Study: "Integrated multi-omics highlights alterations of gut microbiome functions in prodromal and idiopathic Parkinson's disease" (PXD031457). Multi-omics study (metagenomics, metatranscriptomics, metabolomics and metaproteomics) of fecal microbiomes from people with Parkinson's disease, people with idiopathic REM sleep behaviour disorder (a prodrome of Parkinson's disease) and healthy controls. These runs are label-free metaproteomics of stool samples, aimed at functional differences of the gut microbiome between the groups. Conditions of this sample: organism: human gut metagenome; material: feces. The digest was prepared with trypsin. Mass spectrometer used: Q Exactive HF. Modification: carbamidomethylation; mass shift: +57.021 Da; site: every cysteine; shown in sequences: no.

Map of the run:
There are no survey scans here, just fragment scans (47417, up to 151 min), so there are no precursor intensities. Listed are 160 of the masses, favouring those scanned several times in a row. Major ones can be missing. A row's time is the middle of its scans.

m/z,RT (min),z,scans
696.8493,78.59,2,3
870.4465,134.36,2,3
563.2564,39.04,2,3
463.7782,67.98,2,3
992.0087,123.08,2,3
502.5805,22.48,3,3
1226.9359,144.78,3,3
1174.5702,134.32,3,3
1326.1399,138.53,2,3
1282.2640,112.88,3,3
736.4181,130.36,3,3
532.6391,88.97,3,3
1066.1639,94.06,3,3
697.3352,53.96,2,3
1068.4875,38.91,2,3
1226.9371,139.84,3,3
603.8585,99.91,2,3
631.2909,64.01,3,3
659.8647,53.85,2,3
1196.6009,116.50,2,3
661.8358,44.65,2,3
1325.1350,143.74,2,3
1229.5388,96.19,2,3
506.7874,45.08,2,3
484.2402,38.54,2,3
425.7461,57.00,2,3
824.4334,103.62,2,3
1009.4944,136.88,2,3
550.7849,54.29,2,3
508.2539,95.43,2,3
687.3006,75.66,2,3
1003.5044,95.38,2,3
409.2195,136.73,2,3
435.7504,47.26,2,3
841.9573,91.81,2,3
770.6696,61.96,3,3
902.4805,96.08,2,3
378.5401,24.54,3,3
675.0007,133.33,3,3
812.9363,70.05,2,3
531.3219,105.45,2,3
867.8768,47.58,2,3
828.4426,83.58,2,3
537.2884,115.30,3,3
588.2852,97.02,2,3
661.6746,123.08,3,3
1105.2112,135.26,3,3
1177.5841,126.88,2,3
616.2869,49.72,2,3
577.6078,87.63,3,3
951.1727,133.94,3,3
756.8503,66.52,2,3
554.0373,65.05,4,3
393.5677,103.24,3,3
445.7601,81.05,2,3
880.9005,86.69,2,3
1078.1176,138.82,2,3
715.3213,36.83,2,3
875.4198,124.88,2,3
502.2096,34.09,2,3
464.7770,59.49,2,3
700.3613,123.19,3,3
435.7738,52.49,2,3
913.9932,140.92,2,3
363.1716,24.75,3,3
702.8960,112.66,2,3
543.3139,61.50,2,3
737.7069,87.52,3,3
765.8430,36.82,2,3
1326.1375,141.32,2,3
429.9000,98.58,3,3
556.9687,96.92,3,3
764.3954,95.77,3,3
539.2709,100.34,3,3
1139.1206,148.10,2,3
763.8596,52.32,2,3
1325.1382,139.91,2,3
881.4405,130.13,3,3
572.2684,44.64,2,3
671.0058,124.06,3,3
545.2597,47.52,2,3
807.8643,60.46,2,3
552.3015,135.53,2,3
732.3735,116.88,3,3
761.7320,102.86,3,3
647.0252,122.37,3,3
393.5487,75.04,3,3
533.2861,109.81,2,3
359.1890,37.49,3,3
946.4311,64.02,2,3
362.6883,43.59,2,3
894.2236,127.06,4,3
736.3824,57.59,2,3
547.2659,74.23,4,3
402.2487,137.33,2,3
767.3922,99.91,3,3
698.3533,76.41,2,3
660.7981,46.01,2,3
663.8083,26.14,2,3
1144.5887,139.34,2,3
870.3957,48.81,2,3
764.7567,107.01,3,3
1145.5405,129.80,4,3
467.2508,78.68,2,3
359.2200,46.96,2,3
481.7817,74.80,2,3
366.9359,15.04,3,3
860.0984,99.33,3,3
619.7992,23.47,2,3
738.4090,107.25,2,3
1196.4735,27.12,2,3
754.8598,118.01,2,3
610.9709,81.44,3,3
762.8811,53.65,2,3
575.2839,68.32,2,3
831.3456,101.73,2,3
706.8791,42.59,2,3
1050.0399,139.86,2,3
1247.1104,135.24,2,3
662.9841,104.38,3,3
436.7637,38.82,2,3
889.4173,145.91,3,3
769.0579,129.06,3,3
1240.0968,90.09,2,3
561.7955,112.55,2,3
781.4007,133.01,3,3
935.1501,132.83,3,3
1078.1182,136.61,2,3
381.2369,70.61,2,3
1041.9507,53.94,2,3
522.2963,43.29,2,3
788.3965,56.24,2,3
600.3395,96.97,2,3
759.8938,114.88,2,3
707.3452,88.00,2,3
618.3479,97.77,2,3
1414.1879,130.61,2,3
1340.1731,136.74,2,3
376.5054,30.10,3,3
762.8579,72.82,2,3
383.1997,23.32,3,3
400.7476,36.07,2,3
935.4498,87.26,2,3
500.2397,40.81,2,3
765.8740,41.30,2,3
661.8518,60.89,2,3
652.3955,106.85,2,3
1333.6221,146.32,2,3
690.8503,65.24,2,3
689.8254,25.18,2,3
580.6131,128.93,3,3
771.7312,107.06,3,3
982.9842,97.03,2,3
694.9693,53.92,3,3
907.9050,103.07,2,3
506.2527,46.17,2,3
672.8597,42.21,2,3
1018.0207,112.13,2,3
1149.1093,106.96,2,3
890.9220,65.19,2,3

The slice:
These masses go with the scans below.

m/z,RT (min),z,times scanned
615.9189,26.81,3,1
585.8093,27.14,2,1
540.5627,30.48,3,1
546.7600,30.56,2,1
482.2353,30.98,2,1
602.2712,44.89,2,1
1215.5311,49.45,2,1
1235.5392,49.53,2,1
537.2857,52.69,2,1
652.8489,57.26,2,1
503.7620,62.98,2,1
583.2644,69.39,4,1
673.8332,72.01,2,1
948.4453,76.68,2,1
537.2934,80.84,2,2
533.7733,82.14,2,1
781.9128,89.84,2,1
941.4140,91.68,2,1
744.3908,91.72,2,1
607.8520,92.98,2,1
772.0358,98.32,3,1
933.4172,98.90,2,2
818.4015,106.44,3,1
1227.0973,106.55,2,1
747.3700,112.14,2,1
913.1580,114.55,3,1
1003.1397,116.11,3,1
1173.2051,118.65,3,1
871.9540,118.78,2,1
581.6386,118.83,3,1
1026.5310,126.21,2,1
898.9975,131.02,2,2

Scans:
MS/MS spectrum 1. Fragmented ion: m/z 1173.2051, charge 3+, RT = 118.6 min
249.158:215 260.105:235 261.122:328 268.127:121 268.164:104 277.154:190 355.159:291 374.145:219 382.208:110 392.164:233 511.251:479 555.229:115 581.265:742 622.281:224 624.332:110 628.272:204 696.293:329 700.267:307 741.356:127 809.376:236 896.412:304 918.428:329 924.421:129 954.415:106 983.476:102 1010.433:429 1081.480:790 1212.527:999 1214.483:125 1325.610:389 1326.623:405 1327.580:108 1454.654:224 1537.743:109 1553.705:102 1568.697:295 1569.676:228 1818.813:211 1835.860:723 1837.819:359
Peak annotations: 260.105 is b2, 268.164 is int PGL, 355.159 is int PQE, 374.145 is b3, 382.208 is int PGLN, 511.251 is int PGLNE, 581.265 is y4, 624.332 is int PGLNEI, 628.272 is int PQECL, 696.293 is y5, 700.267 is b6, 741.356 is int PQECLL, 809.376 is y6, 896.412 is y7, 918.428 is y16^2, 1081.480 is y9, 1212.527 is y10, 1325.610 is y11, 1326.623 is y11 iso1, 1454.654 is y12, 1553.705 is b13, 1568.697 is y13, 1818.813 is b16-H2O, 1835.860 is y16
ID: VCNPDNPQECLLLEPGLNEIMANSLDYNER (0.90)

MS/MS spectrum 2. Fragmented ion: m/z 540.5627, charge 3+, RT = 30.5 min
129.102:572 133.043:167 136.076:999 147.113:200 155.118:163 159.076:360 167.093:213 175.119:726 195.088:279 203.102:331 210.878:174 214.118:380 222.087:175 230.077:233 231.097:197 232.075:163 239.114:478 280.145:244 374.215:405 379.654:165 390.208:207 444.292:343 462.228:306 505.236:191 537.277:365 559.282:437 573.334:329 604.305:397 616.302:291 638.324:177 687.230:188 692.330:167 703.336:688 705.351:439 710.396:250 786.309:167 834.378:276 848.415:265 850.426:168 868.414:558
Peak annotations: 133.043 is C(cam) immonium, 175.119 is y1, 232.075 is b2, 280.145 is y5^2, 462.228 is y4, 559.282 is y5, 616.302 is y6, 687.230 is b6, 703.336 is y7, 786.309 is b7, 834.378 is y8
ID: ACASHCVMSGPASER (0.99)

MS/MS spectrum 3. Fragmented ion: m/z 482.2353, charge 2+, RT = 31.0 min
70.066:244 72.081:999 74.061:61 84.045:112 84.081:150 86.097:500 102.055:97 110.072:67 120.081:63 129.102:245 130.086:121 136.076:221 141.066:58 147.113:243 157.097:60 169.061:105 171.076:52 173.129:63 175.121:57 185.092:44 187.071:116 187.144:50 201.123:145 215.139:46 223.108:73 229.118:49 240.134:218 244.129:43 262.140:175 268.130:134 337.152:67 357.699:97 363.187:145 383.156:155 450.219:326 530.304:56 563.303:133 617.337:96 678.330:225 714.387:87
Peak annotations: 72.081 is V immonium, 74.061 is T immonium, 84.045 is E-H2O immonium, 84.081 is K-NH3 immonium, 86.097 is L/I immonium, 102.055 is a1, 129.102 is y1-H2O, 130.086 is y1-NH3, 147.113 is y1, 157.097 is int GV, 169.061 is b2-H2O, 173.129 is int LS-CO, 187.071 is b2, 201.123 is int LS, 229.118 is int DL, 244.129 is y2-H2O, 262.140 is y2, 268.130 is b3-H2O, 363.187 is y3, 383.156 is b4-H2O, 450.219 is y4, 563.303 is y5, 678.330 is y6
ID: EGVDLSTDK (0.99)

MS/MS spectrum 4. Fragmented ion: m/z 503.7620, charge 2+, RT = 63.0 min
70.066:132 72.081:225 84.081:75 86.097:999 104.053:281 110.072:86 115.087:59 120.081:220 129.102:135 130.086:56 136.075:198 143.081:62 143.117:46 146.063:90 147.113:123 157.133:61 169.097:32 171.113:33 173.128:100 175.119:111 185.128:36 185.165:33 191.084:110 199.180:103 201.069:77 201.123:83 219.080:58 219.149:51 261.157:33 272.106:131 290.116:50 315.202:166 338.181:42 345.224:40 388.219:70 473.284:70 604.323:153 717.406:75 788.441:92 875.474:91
Peak annotations: 86.097 is L/I immonium, 104.053 is M immonium, 143.117 is int GL-CO, 157.133 is int AL-CO, 171.113 is int GL, 175.119 is y1, 185.128 is int AL, 191.084 is a2, 201.069 is b2-H2O, 219.080 is b2, 272.106 is b3-H2O, 290.116 is b3, 345.224 is y3, 473.284 is y4, 604.323 is y5, 717.406 is y6, 788.441 is y7, 875.474 is y8
ID: MSALMQGLR (0.99)

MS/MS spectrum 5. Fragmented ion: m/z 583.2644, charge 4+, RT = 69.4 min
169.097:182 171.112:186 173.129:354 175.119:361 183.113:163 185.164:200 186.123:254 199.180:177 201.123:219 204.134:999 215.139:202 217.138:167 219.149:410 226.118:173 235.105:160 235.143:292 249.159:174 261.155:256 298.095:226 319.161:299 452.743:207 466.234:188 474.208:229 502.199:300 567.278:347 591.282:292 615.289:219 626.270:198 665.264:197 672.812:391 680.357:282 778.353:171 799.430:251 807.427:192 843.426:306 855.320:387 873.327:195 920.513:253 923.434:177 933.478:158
Peak annotations: 171.112 is b2, 186.123 is y2-H2O, 204.134 is y2, 319.161 is y3, 466.234 is y4, 567.278 is y5, 591.282 is y11^2, 626.270 is b6, 672.812 is y12^2, 680.357 is y6, 843.426 is y7, 855.320 is b8-H2O, 873.327 is b8
ID: AVCHGTCSIYGSGHYITFDGK (0.99)

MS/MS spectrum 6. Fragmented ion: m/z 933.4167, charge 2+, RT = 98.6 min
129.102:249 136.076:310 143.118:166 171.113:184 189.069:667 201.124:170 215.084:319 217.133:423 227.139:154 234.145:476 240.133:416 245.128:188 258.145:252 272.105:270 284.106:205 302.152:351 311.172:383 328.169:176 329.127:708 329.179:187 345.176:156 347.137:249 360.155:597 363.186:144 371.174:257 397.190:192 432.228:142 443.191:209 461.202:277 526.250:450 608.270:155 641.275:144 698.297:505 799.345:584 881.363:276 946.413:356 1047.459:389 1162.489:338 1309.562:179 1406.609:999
Peak annotations: 129.102 is y1-H2O, 136.076 is Y immonium, 143.118 is int GL-CO, 171.113 is int GL, 189.069 is b2, 201.124 is int LS, 217.133 is int PF-CO, 234.145 is y2, 240.133 is int GLS-H2O, 245.128 is int PF, 258.145 is int GLS, 302.152 is b3, 329.179 is int GLSA, 345.176 is y3-H2O, 360.155 is int PFD, 363.186 is y3, 371.174 is b4-H2O, 461.202 is int PFDT, 526.250 is y4, 608.270 is int PFDTF, 641.275 is y5, 698.297 is y6, 799.345 is y7, 946.413 is y8, 1047.459 is y9, 1162.489 is y10, 1309.562 is y11, 1406.609 is y12
ID: MGLSAPFDTFTGDYESK (0.99)

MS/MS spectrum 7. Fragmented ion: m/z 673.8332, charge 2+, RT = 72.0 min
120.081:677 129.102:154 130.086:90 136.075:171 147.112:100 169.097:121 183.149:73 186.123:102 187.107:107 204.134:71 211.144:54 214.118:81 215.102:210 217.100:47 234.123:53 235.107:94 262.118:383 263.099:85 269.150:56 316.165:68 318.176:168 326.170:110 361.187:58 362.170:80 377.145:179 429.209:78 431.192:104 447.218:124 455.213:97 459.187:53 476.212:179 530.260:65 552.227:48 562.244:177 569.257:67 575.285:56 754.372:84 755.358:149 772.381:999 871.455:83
Peak annotations: 120.081 is F immonium, 129.102 is y1-H2O, 130.086 is y1-NH3, 147.112 is y1, 183.149 is int PL-CO, 186.123 is y2-H2O, 187.107 is a2, 204.134 is y2, 211.144 is int PL, 214.118 is int NV, 215.102 is b2, 234.123 is int FN-CO, 262.118 is int FN, 318.176 is y3, 326.170 is int PLD, 361.187 is int FNV, 362.170 is b3, 377.145 is int DFN, 429.209 is y4-H2O, 447.218 is y4, 455.213 is int PLDE, 459.187 is b4-NH3, 476.212 is b4, 562.244 is y5, 569.257 is int PLDEN, 575.285 is b5, 754.372 is y7-H2O, 755.358 is y7-NH3, 772.381 is y7, 871.455 is y8
ID: VDFNVPLDENGK (0.99)

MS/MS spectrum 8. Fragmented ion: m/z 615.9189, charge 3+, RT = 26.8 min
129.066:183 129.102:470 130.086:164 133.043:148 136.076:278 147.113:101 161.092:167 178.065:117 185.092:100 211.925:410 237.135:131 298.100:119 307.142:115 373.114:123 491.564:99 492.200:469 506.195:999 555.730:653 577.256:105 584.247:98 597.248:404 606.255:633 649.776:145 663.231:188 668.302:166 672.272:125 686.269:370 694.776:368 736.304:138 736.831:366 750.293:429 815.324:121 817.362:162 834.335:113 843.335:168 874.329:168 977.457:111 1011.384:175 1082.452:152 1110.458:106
Peak annotations: 129.066 is int GA, 133.043 is C(cam) immonium, 161.092 is y2, 237.135 is int HV, 506.195 is b9^2, 555.730 is b10^2, 597.248 is b11-H2O^2, 606.255 is b11^2, 663.231 is b5, 686.269 is b12^2, 736.304 is y7, 750.293 is b13^2, 817.362 is y8-H2O, 834.335 is b15-H2O^2, 843.335 is b15^2, 874.329 is b8, 1011.384 is b9, 1110.458 is b10
ID: RCECGPGGHVTCQEGAA (0.99)

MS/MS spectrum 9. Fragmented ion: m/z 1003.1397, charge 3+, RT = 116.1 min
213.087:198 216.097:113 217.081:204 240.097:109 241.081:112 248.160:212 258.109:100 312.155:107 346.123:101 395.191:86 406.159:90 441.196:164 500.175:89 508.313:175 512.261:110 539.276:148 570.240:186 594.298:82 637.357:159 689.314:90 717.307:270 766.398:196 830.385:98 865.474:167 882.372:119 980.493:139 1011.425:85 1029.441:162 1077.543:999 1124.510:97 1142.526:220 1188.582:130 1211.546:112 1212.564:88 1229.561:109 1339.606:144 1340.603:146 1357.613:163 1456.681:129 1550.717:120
Peak annotations: 213.087 is int PD, 216.097 is int SQ, 217.081 is a2, 240.097 is int EQ-H2O, 248.160 is y2, 258.109 is int EQ, 312.155 is int PDV, 346.123 is int SEE, 406.159 is int EEF, 441.196 is int PDVE, 500.175 is b4-H2O, 508.313 is y4, 539.276 is y9^2, 570.240 is int PDVEE, 594.298 is y10-H2O^2, 637.357 is y5, 717.307 is int PDVEEF, 766.398 is y6, 882.372 is b8, 980.493 is y8, 1011.425 is b9-H2O, 1029.441 is b9, 1077.543 is y9, 1124.510 is b10-H2O, 1142.526 is b10, 1211.546 is b11-H2O, 1229.561 is b11, 1339.606 is b12-H2O, 1340.603 is b12-H2O iso1, 1357.613 is b12, 1456.681 is b13, 1550.717 is y13
ID: EDWSLGGHFLSQVSEEQPDVEEFITK via the M+1 peak (0.99)

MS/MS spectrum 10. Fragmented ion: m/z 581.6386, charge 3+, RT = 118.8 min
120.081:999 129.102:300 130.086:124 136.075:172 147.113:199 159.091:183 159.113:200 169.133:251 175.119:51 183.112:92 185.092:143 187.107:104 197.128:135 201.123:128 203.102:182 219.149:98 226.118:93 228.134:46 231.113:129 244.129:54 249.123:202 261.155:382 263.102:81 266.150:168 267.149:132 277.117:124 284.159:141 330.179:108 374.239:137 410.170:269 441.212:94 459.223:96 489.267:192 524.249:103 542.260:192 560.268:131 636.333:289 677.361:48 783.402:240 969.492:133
Peak annotations: 120.081 is F immonium, 129.102 is y1-H2O, 130.086 is y1-NH3, 147.113 is y1, 159.113 is int VS-CO, 169.133 is int PV-CO, 183.112 is int VT-H2O, 185.092 is int TT-H2O, 187.107 is int VS, 197.128 is int PV, 201.123 is int VT, 203.102 is int TT, 228.134 is int IN, 244.129 is y2-NH3, 249.123 is a2, 261.155 is y2, 263.102 is int FD, 266.150 is int PVS-H2O, 277.117 is b2, 284.159 is int PVS, 374.239 is y3, 410.170 is int FFD, 459.223 is b4-H2O, 489.267 is y4, 560.268 is b5-H2O, 636.333 is y5, 677.361 is int PVSVFF, 783.402 is y6
ID: EFVTTPVSVFFDINK (0.99)

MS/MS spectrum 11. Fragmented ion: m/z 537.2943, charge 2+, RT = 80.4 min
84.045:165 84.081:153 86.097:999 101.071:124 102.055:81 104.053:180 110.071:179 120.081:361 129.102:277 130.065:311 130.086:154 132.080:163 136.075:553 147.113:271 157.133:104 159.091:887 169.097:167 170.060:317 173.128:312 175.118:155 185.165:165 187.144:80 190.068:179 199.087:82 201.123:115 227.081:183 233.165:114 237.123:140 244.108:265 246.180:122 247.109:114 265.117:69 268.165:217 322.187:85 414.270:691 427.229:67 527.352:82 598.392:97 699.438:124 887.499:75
Peak annotations: 84.081 is K-NH3 immonium, 86.097 is L/I immonium, 104.053 is M immonium, 129.102 is y1-H2O, 130.086 is y1-NH3, 147.113 is y1, 159.091 is W immonium, 169.097 is int PA, 244.108 is b2, 246.180 is y2, 268.165 is int PAV, 414.270 is y4, 527.352 is y5, 598.392 is y6, 699.438 is y7, 887.499 is y9
ID: WGMTALPAVK (0.99)

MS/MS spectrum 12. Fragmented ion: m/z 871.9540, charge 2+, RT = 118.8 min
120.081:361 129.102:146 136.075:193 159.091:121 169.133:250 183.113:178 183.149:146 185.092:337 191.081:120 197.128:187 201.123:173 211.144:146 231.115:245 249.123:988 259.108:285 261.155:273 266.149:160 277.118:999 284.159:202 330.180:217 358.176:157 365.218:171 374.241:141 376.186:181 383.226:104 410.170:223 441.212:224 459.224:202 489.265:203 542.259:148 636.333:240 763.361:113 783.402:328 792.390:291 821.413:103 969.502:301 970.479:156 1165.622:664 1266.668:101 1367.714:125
Same neutral mass as scan 10, in a different charge state and at about the same time. Shared peaks include that scan's b2, y2, y3, y4, y5 and y6.
Peak annotations: 120.081 is F immonium, 129.102 is y1-H2O, 169.133 is int PV-CO, 183.113 is int VT-H2O, 197.128 is int PV, 201.123 is int VT, 249.123 is a2, 259.108 is b2-H2O, 261.155 is y2, 266.149 is int PVS-H2O, 277.118 is b2, 284.159 is int PVS, 358.176 is b3-H2O, 374.241 is y3, 376.186 is b3, 383.226 is int PVSV, 410.170 is int FFD, 459.224 is b4-H2O, 489.265 is y4, 636.333 is y5, 783.402 is y6, 969.502 is y8, 1165.622 is y10, 1266.668 is y11, 1367.714 is y12
ID: EFVTTPVSVFFDINK (0.99)

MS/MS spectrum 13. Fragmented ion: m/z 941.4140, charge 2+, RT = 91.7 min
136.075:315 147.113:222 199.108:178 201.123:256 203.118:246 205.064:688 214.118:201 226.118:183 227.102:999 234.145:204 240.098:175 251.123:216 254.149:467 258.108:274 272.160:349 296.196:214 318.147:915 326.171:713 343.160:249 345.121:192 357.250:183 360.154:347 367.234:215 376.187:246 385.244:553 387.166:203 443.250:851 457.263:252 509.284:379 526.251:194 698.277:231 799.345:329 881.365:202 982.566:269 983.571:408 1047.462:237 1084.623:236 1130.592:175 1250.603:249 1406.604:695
Compared with scan 6, the neutral mass is about 15.99 Da heavier. The peaks in common include scan 6's y2, y4, y7, y9 and y12. Moved by the same mass: scan 6's b2 to 205.064, b3 to 318.147.
Peak annotations: 136.075 is Y immonium, 147.113 is y1, 205.064 is b2, 234.145 is y2, 254.149 is b3-CH4SO, 272.160 is int LSA, 318.147 is b3, 360.154 is int PFD, 387.166 is b4-H2O, 526.251 is y4, 799.345 is y7, 1047.462 is y9, 1406.604 is y12
ID: M(+15.99)GLSAPFDTFTGDYESK (0.99)

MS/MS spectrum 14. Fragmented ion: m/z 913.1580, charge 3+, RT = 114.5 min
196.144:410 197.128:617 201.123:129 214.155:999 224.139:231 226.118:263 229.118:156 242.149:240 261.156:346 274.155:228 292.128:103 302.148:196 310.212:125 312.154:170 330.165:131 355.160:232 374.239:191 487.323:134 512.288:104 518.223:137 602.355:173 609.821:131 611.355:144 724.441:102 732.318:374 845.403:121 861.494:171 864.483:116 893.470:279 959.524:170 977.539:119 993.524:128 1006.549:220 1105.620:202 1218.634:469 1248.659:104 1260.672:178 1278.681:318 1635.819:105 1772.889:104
Peak annotations: 214.155 is a2, 224.139 is b2-H2O, 242.149 is b2, 261.156 is y2, 302.148 is int PGF, 310.212 is int PIV, 355.160 is int PQE, 374.239 is y3, 487.323 is y4, 512.288 is int PGFPI, 518.223 is int PQEY, 602.355 is y5, 609.821 is y10^2, 611.355 is int PGFPIV, 732.318 is int PQEYVD, 864.483 is y7, 993.524 is y8, 1218.634 is y10, 1248.659 is y23^2, 1635.819 is y15, 1772.889 is y16
ID: QLPGFPIVLHGSSSVPQEYVDIINK (0.90)
Likely also present: DLTYQVVLGEYNLAVK (2+), giving 229.118 is b2, 330.165 is b3, 893.470 is y8, 1006.549 is y9, 1105.620 is y10

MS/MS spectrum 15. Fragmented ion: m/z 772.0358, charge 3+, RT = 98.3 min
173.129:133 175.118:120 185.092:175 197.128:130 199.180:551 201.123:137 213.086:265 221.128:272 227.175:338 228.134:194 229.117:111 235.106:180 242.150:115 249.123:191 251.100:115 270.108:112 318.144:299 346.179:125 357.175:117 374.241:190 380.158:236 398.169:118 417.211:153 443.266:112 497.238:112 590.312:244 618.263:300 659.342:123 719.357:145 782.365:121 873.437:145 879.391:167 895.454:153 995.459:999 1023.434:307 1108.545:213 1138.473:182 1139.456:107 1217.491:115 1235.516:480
Peak annotations: 199.180 is a2, 227.175 is b2, 270.108 is int PDG, 357.175 is int QLD, 374.241 is b3, 380.158 is int FSY-H2O, 398.169 is int FSY, 443.266 is b4-H2O, 497.238 is int FSYV, 590.312 is y5, 618.263 is y11^2, 719.357 is y6, 879.391 is y7, 1023.434 is y9, 1138.473 is y10, 1217.491 is y11-H2O, 1235.516 is y11
ID: IIFSYVQLDPDGSCESENIK (0.90)

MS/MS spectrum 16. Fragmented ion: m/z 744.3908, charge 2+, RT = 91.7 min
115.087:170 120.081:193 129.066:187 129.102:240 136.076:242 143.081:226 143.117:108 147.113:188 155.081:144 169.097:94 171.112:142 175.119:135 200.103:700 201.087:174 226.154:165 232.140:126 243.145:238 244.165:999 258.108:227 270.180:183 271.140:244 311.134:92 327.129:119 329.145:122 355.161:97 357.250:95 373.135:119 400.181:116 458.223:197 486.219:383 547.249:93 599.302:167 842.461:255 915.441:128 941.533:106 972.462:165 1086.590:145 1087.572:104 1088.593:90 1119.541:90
Peak annotations: 115.087 is a2, 120.081 is F immonium, 129.066 is int AG, 129.102 is y1-H2O, 143.081 is b2, 147.113 is y1, 200.103 is b3, 201.087 is int AE, 226.154 is y2-H2O, 243.145 is a4, 244.165 is y2, 258.108 is int GAE, 271.140 is b4, 329.145 is int AGAE, 357.250 is y3, 373.135 is int GAED, 400.181 is b5, 547.249 is b6, 842.461 is y8, 941.533 is y9, 1088.593 is y10
ID: AAGAEFVGAEDLIPK (0.99)

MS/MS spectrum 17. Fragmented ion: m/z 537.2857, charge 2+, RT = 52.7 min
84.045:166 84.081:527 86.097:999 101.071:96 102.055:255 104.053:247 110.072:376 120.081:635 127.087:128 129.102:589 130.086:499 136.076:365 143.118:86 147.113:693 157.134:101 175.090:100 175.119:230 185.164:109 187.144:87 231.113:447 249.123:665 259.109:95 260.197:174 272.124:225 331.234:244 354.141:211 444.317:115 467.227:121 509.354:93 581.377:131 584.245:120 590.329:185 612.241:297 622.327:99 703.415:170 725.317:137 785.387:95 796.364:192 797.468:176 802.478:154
Peak annotations: 84.045 is E-H2O immonium, 84.081 is K-NH3 immonium, 86.097 is L/I immonium, 102.055 is a1, 110.072 is H immonium, 120.081 is F immonium, 129.102 is y1-H2O, 130.086 is y1-NH3, 147.113 is y1, 249.123 is a2, 259.109 is b2-H2O, 260.197 is y2, 331.234 is y3, 354.141 is int SEH, 444.317 is y4, 467.227 is int SEHI, 581.377 is y5, 612.241 is b5-H2O, 796.364 is b7-H2O
ID: EFSEHIALK (0.95)

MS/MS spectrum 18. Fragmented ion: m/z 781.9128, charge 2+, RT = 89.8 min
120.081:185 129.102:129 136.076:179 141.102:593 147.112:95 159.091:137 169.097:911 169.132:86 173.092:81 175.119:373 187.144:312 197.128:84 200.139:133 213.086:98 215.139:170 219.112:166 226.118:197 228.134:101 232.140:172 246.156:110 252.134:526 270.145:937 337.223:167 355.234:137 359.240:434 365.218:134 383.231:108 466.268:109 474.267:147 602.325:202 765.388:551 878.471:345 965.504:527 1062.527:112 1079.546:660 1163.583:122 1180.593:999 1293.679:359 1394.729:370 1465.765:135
Peak annotations: 136.076 is Y immonium, 141.102 is a2, 169.097 is b2, 173.092 is int AT, 175.119 is y1, 187.144 is int TL-CO, 197.128 is int TL-H2O, 215.139 is int TL, 246.156 is y2, 252.134 is b3-H2O, 270.145 is b3, 355.234 is a4, 359.240 is y3, 365.218 is b4-H2O, 383.231 is b4, 466.268 is b5-H2O, 474.267 is y4, 602.325 is y5, 765.388 is y6, 878.471 is y7, 965.504 is y8, 1062.527 is y9-NH3, 1079.546 is y9, 1180.593 is y10, 1293.679 is y11, 1394.729 is y12, 1465.765 is y13
ID: PATLTNSLYQDLAR (0.99)

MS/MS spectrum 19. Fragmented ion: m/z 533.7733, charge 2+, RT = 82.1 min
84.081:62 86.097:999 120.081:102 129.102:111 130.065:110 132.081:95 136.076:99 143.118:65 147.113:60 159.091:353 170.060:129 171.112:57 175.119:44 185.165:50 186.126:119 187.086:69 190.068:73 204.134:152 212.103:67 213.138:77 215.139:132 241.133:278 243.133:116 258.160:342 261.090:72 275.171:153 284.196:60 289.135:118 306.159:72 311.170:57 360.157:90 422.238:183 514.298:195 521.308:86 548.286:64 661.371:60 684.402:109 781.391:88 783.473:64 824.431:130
Peak annotations: 84.081 is K-NH3 immonium, 120.081 is F immonium, 129.102 is y1-H2O, 147.113 is y1, 159.091 is W immonium, 204.134 is y2, 258.160 is a2, 275.171 is y3, 360.157 is int VEM, 422.238 is y4, 521.308 is y5, 781.391 is y7
ID: WVEMVFAGK (0.99)
Likely also present: IGIVGLPNVGK (2+), giving 171.112 is b2, 284.196 is b3, 514.298 is y5, 684.402 is y7, 783.473 is y8

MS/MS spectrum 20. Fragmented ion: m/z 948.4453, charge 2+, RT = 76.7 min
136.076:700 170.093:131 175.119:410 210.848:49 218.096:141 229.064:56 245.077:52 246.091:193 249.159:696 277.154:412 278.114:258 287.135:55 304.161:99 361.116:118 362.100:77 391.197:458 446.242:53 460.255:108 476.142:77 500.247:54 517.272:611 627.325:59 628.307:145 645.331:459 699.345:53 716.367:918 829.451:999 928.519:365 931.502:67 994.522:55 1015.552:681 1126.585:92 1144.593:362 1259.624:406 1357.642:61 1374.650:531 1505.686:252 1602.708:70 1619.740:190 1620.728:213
Peak annotations: 136.076 is Y immonium, 175.119 is y1, 218.096 is int NM-CO, 245.077 is int DE, 246.091 is int NM, 249.159 is a2, 277.154 is b2, 278.114 is int YN, 287.135 is y2-NH3, 304.161 is y2, 361.116 is int NMD, 362.100 is int MDD, 391.197 is b3, 460.255 is y4, 476.142 is int NMDD, 500.247 is y5-NH3, 517.272 is y5, 627.325 is y6-H2O, 628.307 is y6-NH3, 645.331 is y6, 699.345 is y7-NH3, 716.367 is y7, 829.451 is y8, 928.519 is y9, 1015.552 is y10, 1126.585 is y11-H2O, 1144.593 is y11, 1259.624 is y12, 1374.650 is y13, 1505.686 is y14, 1602.708 is y15-NH3, 1619.740 is y15
ID: LYNMDDESVLAQGGVER (0.99)

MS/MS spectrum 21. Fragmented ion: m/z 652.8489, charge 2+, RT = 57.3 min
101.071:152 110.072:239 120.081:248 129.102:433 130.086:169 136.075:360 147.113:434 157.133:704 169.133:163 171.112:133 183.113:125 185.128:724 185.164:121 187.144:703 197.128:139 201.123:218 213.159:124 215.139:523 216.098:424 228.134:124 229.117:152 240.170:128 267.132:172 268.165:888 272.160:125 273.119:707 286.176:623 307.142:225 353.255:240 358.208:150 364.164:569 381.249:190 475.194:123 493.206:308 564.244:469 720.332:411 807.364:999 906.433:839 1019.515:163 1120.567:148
Peak annotations: 129.102 is y1-H2O, 130.086 is y1-NH3, 147.113 is y1, 157.133 is a2, 171.112 is int VA, 185.128 is b2, 185.164 is int IV-CO, 187.144 is int TI-CO, 197.128 is int TI-H2O, 213.159 is int IV, 215.139 is int TI, 228.134 is int GVA, 268.165 is b3-H2O, 286.176 is b3, 307.142 is y2, 364.164 is y3, 381.249 is b4-H2O, 475.194 is y4-H2O, 493.206 is y4, 564.244 is y5, 720.332 is y7, 807.364 is y8, 906.433 is y9, 1019.515 is y10, 1120.567 is y11
ID: IATIVSGVAEGCK (0.99)

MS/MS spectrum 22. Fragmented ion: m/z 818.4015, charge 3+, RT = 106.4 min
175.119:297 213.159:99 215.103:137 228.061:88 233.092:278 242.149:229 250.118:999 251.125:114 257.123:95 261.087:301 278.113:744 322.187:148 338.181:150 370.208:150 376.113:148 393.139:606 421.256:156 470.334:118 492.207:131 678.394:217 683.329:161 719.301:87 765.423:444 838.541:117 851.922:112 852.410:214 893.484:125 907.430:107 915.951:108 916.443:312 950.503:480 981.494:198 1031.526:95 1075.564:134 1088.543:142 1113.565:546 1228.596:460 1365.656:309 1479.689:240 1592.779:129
Peak annotations: 175.119 is y1, 213.159 is int VL, 215.103 is int DV, 242.149 is int LQ, 250.118 is a2, 257.123 is int QQ, 261.087 is b2-NH3, 278.113 is b2, 322.187 is y2, 370.208 is int LQQ, 376.113 is b3-NH3, 393.139 is b3, 421.256 is y3, 492.207 is b4, 678.394 is y6, 683.329 is y12^2, 765.423 is y7, 851.922 is y15-H2O^2, 852.410 is y15-NH3^2, 893.484 is y8, 915.951 is y16-H2O^2, 916.443 is y16-NH3^2, 950.503 is y9, 981.494 is y17^2, 1088.543 is b9, 1113.565 is y10, 1228.596 is y11, 1365.656 is y12, 1479.689 is y13, 1592.779 is y14
ID: NYDVLQQLNHDYGQSGSIVFR (0.99)

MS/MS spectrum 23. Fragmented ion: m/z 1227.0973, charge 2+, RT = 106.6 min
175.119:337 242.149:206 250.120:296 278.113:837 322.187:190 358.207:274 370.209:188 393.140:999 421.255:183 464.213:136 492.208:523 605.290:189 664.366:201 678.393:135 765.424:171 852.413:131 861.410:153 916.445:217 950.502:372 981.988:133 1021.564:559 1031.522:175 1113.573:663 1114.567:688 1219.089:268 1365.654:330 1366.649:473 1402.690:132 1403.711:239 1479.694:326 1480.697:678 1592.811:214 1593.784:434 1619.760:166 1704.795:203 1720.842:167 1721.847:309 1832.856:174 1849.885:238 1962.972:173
Same neutral mass as scan 22, at another charge and at about the same time. Shared peaks include that scan's y2, y3, y6, y7, y9, y10, y12 and y13.
Peak annotations: 175.119 is y1, 242.149 is int LQ, 250.120 is a2, 278.113 is b2, 322.187 is y2, 370.209 is int LQQ, 393.140 is b3, 421.255 is y3, 464.213 is a4, 492.208 is b4, 605.290 is b5, 678.393 is y6, 765.424 is y7, 852.413 is y15-NH3^2, 861.410 is b7, 916.445 is y16-NH3^2, 950.502 is y9, 1113.573 is y10, 1114.567 is y10 iso1, 1365.654 is y12, 1366.649 is y12 iso1, 1479.694 is y13, 1720.842 is y15, 1721.847 is y15 iso1
ID: NYDVLQQLNHDYGQSGSIVFR (0.99)

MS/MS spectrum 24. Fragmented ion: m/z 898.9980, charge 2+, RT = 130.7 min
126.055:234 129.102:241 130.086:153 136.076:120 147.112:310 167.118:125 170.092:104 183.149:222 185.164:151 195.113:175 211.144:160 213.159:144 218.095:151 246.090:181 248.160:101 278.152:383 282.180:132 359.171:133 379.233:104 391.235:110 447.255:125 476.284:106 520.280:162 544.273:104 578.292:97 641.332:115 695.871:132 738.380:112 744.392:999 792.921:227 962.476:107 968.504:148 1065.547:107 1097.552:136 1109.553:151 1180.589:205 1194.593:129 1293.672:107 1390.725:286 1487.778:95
Peak annotations: no assignments
ID: no confident match

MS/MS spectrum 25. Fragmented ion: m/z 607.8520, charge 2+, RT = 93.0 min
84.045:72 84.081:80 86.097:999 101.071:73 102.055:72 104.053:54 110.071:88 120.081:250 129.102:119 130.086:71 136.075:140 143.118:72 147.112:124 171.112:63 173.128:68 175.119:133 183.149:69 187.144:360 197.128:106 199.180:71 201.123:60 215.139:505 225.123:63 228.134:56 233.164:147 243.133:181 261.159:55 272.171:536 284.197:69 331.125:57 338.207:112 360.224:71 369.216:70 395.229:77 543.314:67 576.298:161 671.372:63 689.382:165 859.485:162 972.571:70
Peak annotations: 84.045 is E-H2O immonium, 84.081 is K-NH3 immonium, 86.097 is L/I immonium, 102.055 is a1, 129.102 is y1-H2O, 130.086 is y1-NH3, 143.118 is int LG-CO, 147.112 is y1, 171.112 is int LG, 173.128 is int LS-CO, 201.123 is int LS, 215.139 is a2, 225.123 is b2-H2O, 243.133 is b2, 284.197 is int LLG, 331.125 is int SEN, 338.207 is b3-H2O, 360.224 is y3, 395.229 is b4-H2O, 576.298 is y5, 671.372 is y6-H2O, 689.382 is y6, 859.485 is y8, 972.571 is y9
ID: ELLGLLSENVK (0.99)

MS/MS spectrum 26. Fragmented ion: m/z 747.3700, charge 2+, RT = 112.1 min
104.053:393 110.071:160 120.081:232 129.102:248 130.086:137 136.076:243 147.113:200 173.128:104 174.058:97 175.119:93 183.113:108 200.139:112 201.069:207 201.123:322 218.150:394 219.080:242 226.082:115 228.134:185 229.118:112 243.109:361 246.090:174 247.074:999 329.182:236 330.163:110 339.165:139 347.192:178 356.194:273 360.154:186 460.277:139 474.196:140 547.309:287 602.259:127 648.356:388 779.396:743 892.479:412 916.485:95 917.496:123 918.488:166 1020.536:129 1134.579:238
Peak annotations: 104.053 is M immonium, 129.102 is y1-H2O, 130.086 is y1-NH3, 147.113 is y1, 200.139 is y2-H2O, 201.123 is y2-NH3, 218.150 is y2, 219.080 is a2, 228.134 is int IN, 229.118 is int DI, 243.109 is int NQ, 247.074 is b2, 329.182 is y3-H2O, 330.163 is y3-NH3, 347.192 is y3, 356.194 is int INQ, 360.154 is b3, 460.277 is y4, 474.196 is b4, 547.309 is y5, 602.259 is b5, 648.356 is y6, 779.396 is y7, 892.479 is y8, 1020.536 is y9, 1134.579 is y10
ID: MDINQIMTSLEAK (0.99)

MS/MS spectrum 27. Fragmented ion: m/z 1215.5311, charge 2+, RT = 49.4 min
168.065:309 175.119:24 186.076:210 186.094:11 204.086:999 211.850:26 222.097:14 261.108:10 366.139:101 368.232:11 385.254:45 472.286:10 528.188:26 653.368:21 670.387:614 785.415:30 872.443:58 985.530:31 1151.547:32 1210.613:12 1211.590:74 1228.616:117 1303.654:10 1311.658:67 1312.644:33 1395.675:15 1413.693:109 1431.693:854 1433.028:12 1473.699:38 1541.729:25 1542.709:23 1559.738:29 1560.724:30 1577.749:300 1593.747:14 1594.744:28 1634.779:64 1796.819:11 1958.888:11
Peak annotations: 168.065 is HexNAc-2H2O oxonium, 175.119 is y1, 186.076 is HexNAc-H2O oxonium, 204.086 is HexNAc oxonium, 366.139 is HexHexNAc oxonium, 368.232 is y3-NH3, 385.254 is y3, 472.286 is y4, 528.188 is Hex2HexNAc oxonium, 653.368 is y6-NH3, 670.387 is y6, 785.415 is y7, 872.443 is y8, 985.530 is y9, 1228.616 is Y0, 1431.693 is Y1, 1577.749 is Y1+Fuc, 1634.779 is Y2, 1796.819 is Y3, 1958.888 is Y4
ID: EN(+1200.43)ISDPTSPLR via the M+1 peak (0.90)

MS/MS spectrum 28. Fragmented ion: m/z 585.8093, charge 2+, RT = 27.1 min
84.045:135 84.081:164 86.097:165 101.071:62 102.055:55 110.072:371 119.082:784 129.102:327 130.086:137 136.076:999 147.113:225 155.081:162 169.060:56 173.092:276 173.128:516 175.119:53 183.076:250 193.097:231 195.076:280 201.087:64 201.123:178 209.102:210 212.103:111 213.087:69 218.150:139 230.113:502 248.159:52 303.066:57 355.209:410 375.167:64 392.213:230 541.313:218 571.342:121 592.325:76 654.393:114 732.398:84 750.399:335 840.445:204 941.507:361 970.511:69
Peak annotations: 84.045 is E-H2O immonium, 84.081 is K-NH3 immonium, 86.097 is L/I immonium, 101.071 is Q immonium, 102.055 is E immonium, 110.072 is H immonium, 129.102 is y1-H2O, 130.086 is y1-NH3, 147.113 is y1, 201.123 is y2-NH3, 212.103 is b2-H2O, 213.087 is b2-NH3, 218.150 is y2, 230.113 is b2, 355.209 is y3, 541.313 is y5, 654.393 is y6, 941.507 is y9
ID: TQTGEISVHAK (0.99)

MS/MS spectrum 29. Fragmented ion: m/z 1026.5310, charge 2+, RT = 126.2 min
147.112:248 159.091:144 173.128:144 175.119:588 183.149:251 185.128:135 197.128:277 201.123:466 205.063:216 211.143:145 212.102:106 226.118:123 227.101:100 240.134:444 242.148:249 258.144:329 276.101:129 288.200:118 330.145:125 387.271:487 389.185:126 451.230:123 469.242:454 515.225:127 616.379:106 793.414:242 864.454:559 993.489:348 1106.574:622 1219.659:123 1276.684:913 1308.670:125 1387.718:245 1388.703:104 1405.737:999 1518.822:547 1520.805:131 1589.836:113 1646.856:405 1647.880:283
Peak annotations: 173.128 is int SL-CO, 175.119 is y1, 185.128 is int AI, 201.123 is int SL, 205.063 is int M(+15.99)G, 240.134 is b3-H2O, 242.148 is int GAI, 258.144 is b3, 276.101 is int M(+15.99)GA, 288.200 is y2, 387.271 is y3, 389.185 is int LM(+15.99)GA, 515.225 is b6-H2O, 793.414 is y6, 864.454 is y7, 993.489 is y8, 1106.574 is y9, 1219.659 is y10, 1276.684 is y11, 1387.718 is y12-H2O, 1388.703 is y12-NH3, 1405.737 is y12, 1518.822 is y13, 1589.836 is y14, 1646.856 is y15
ID: GSLM(+15.99)GAIEGLLEAQYDVLR via the M+1 peak (0.99)

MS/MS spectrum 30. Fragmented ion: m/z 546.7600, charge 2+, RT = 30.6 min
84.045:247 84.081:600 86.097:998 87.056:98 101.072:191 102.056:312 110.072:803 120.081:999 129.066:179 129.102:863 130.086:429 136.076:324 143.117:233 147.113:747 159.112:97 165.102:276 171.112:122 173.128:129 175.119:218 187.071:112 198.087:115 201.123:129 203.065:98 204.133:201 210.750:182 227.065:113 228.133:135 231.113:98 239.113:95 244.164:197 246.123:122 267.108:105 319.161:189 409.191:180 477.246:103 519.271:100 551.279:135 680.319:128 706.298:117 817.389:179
Peak annotations: 84.045 is E-H2O immonium, 84.081 is K-NH3 immonium, 101.072 is Q immonium, 102.056 is E immonium, 110.072 is H immonium, 120.081 is F immonium, 129.102 is y1-H2O, 130.086 is y1-NH3, 147.113 is y1, 409.191 is y7^2, 551.279 is y5, 680.319 is y6, 817.389 is y7
ID: FQHEAEGFK (0.99)

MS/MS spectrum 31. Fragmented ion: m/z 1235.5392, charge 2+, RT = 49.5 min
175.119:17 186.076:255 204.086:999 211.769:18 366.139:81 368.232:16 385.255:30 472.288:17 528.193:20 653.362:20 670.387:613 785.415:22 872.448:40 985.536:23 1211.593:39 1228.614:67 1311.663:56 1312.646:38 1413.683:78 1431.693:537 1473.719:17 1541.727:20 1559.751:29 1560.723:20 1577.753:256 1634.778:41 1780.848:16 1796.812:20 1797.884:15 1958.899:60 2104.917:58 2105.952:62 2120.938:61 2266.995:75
Peak annotations: 175.119 is y1, 186.076 is HexNAc-H2O oxonium, 204.086 is HexNAc oxonium, 366.139 is HexHexNAc oxonium, 368.232 is y3-NH3, 385.255 is y3, 472.288 is y4, 528.193 is Hex2HexNAc oxonium, 653.362 is y6-NH3, 670.387 is y6, 785.415 is y7, 872.448 is y8, 985.536 is y9, 1228.614 is Y0, 1431.693 is Y1, 1577.753 is Y1+Fuc, 1634.778 is Y2, 1780.848 is Y2+Fuc, 2120.938 is Y5
ID: EN(+1241.45)ISDPTSPLR (0.90)

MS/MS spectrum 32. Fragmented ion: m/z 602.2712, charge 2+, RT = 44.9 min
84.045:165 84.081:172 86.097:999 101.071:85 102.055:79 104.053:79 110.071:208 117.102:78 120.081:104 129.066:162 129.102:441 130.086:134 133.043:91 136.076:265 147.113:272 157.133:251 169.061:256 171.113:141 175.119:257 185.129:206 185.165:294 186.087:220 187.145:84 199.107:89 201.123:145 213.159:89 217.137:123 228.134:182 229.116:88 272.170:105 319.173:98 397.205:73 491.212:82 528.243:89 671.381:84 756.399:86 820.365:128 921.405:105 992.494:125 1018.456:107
Peak annotations: 84.045 is E-H2O immonium, 84.081 is K-NH3 immonium, 101.071 is Q immonium, 102.055 is E immonium, 104.053 is M immonium, 129.102 is y1-H2O, 130.086 is y1-NH3, 136.076 is Y immonium, 147.113 is y1, 169.061 is b2-NH3, 186.087 is b2, 397.205 is y3, 491.212 is int PTYE, 528.243 is y4, 820.365 is y6, 921.405 is y7, 1018.456 is y8
ID: GQPTYEMSYK (0.99)

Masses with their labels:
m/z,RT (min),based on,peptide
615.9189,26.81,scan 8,RCECGPGGHVTCQEGAA
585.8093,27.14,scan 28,TQTGEISVHAK
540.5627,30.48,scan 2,ACASHCVMSGPASER
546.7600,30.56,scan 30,FQHEAEGFK
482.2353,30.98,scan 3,EGVDLSTDK
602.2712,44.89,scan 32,GQPTYEMSYK
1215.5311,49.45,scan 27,EN(+1200.43)ISDPTSPLR via the M+1 peak
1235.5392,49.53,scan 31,EN(+1241.45)ISDPTSPLR
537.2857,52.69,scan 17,EFSEHIALK
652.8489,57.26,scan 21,IATIVSGVAEGCK
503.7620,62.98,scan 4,MSALMQGLR
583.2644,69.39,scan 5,AVCHGTCSIYGSGHYITFDGK
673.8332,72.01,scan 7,VDFNVPLDENGK
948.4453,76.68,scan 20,LYNMDDESVLAQGGVER
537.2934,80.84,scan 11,WGMTALPAVK
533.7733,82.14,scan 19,WVEMVFAGK
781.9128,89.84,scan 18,PATLTNSLYQDLAR
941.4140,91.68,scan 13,M(+15.99)GLSAPFDTFTGDYESK
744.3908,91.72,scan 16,AAGAEFVGAEDLIPK
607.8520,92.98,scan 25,ELLGLLSENVK
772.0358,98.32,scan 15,IIFSYVQLDPDGSCESENIK
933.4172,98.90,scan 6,MGLSAPFDTFTGDYESK
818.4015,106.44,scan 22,NYDVLQQLNHDYGQSGSIVFR
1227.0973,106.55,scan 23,NYDVLQQLNHDYGQSGSIVFR
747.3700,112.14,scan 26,MDINQIMTSLEAK
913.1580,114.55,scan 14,QLPGFPIVLHGSSSVPQEYVDIINK
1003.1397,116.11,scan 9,EDWSLGGHFLSQVSEEQPDVEEFITK via the M+1 peak
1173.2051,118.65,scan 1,VCNPDNPQECLLLEPGLNEIMANSLDYNER
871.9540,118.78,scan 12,EFVTTPVSVFFDINK
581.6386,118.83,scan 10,EFVTTPVSVFFDINK
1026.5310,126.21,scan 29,GSLM(+15.99)GAIEGLLEAQYDVLR via the M+1 peak
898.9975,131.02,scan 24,unassigned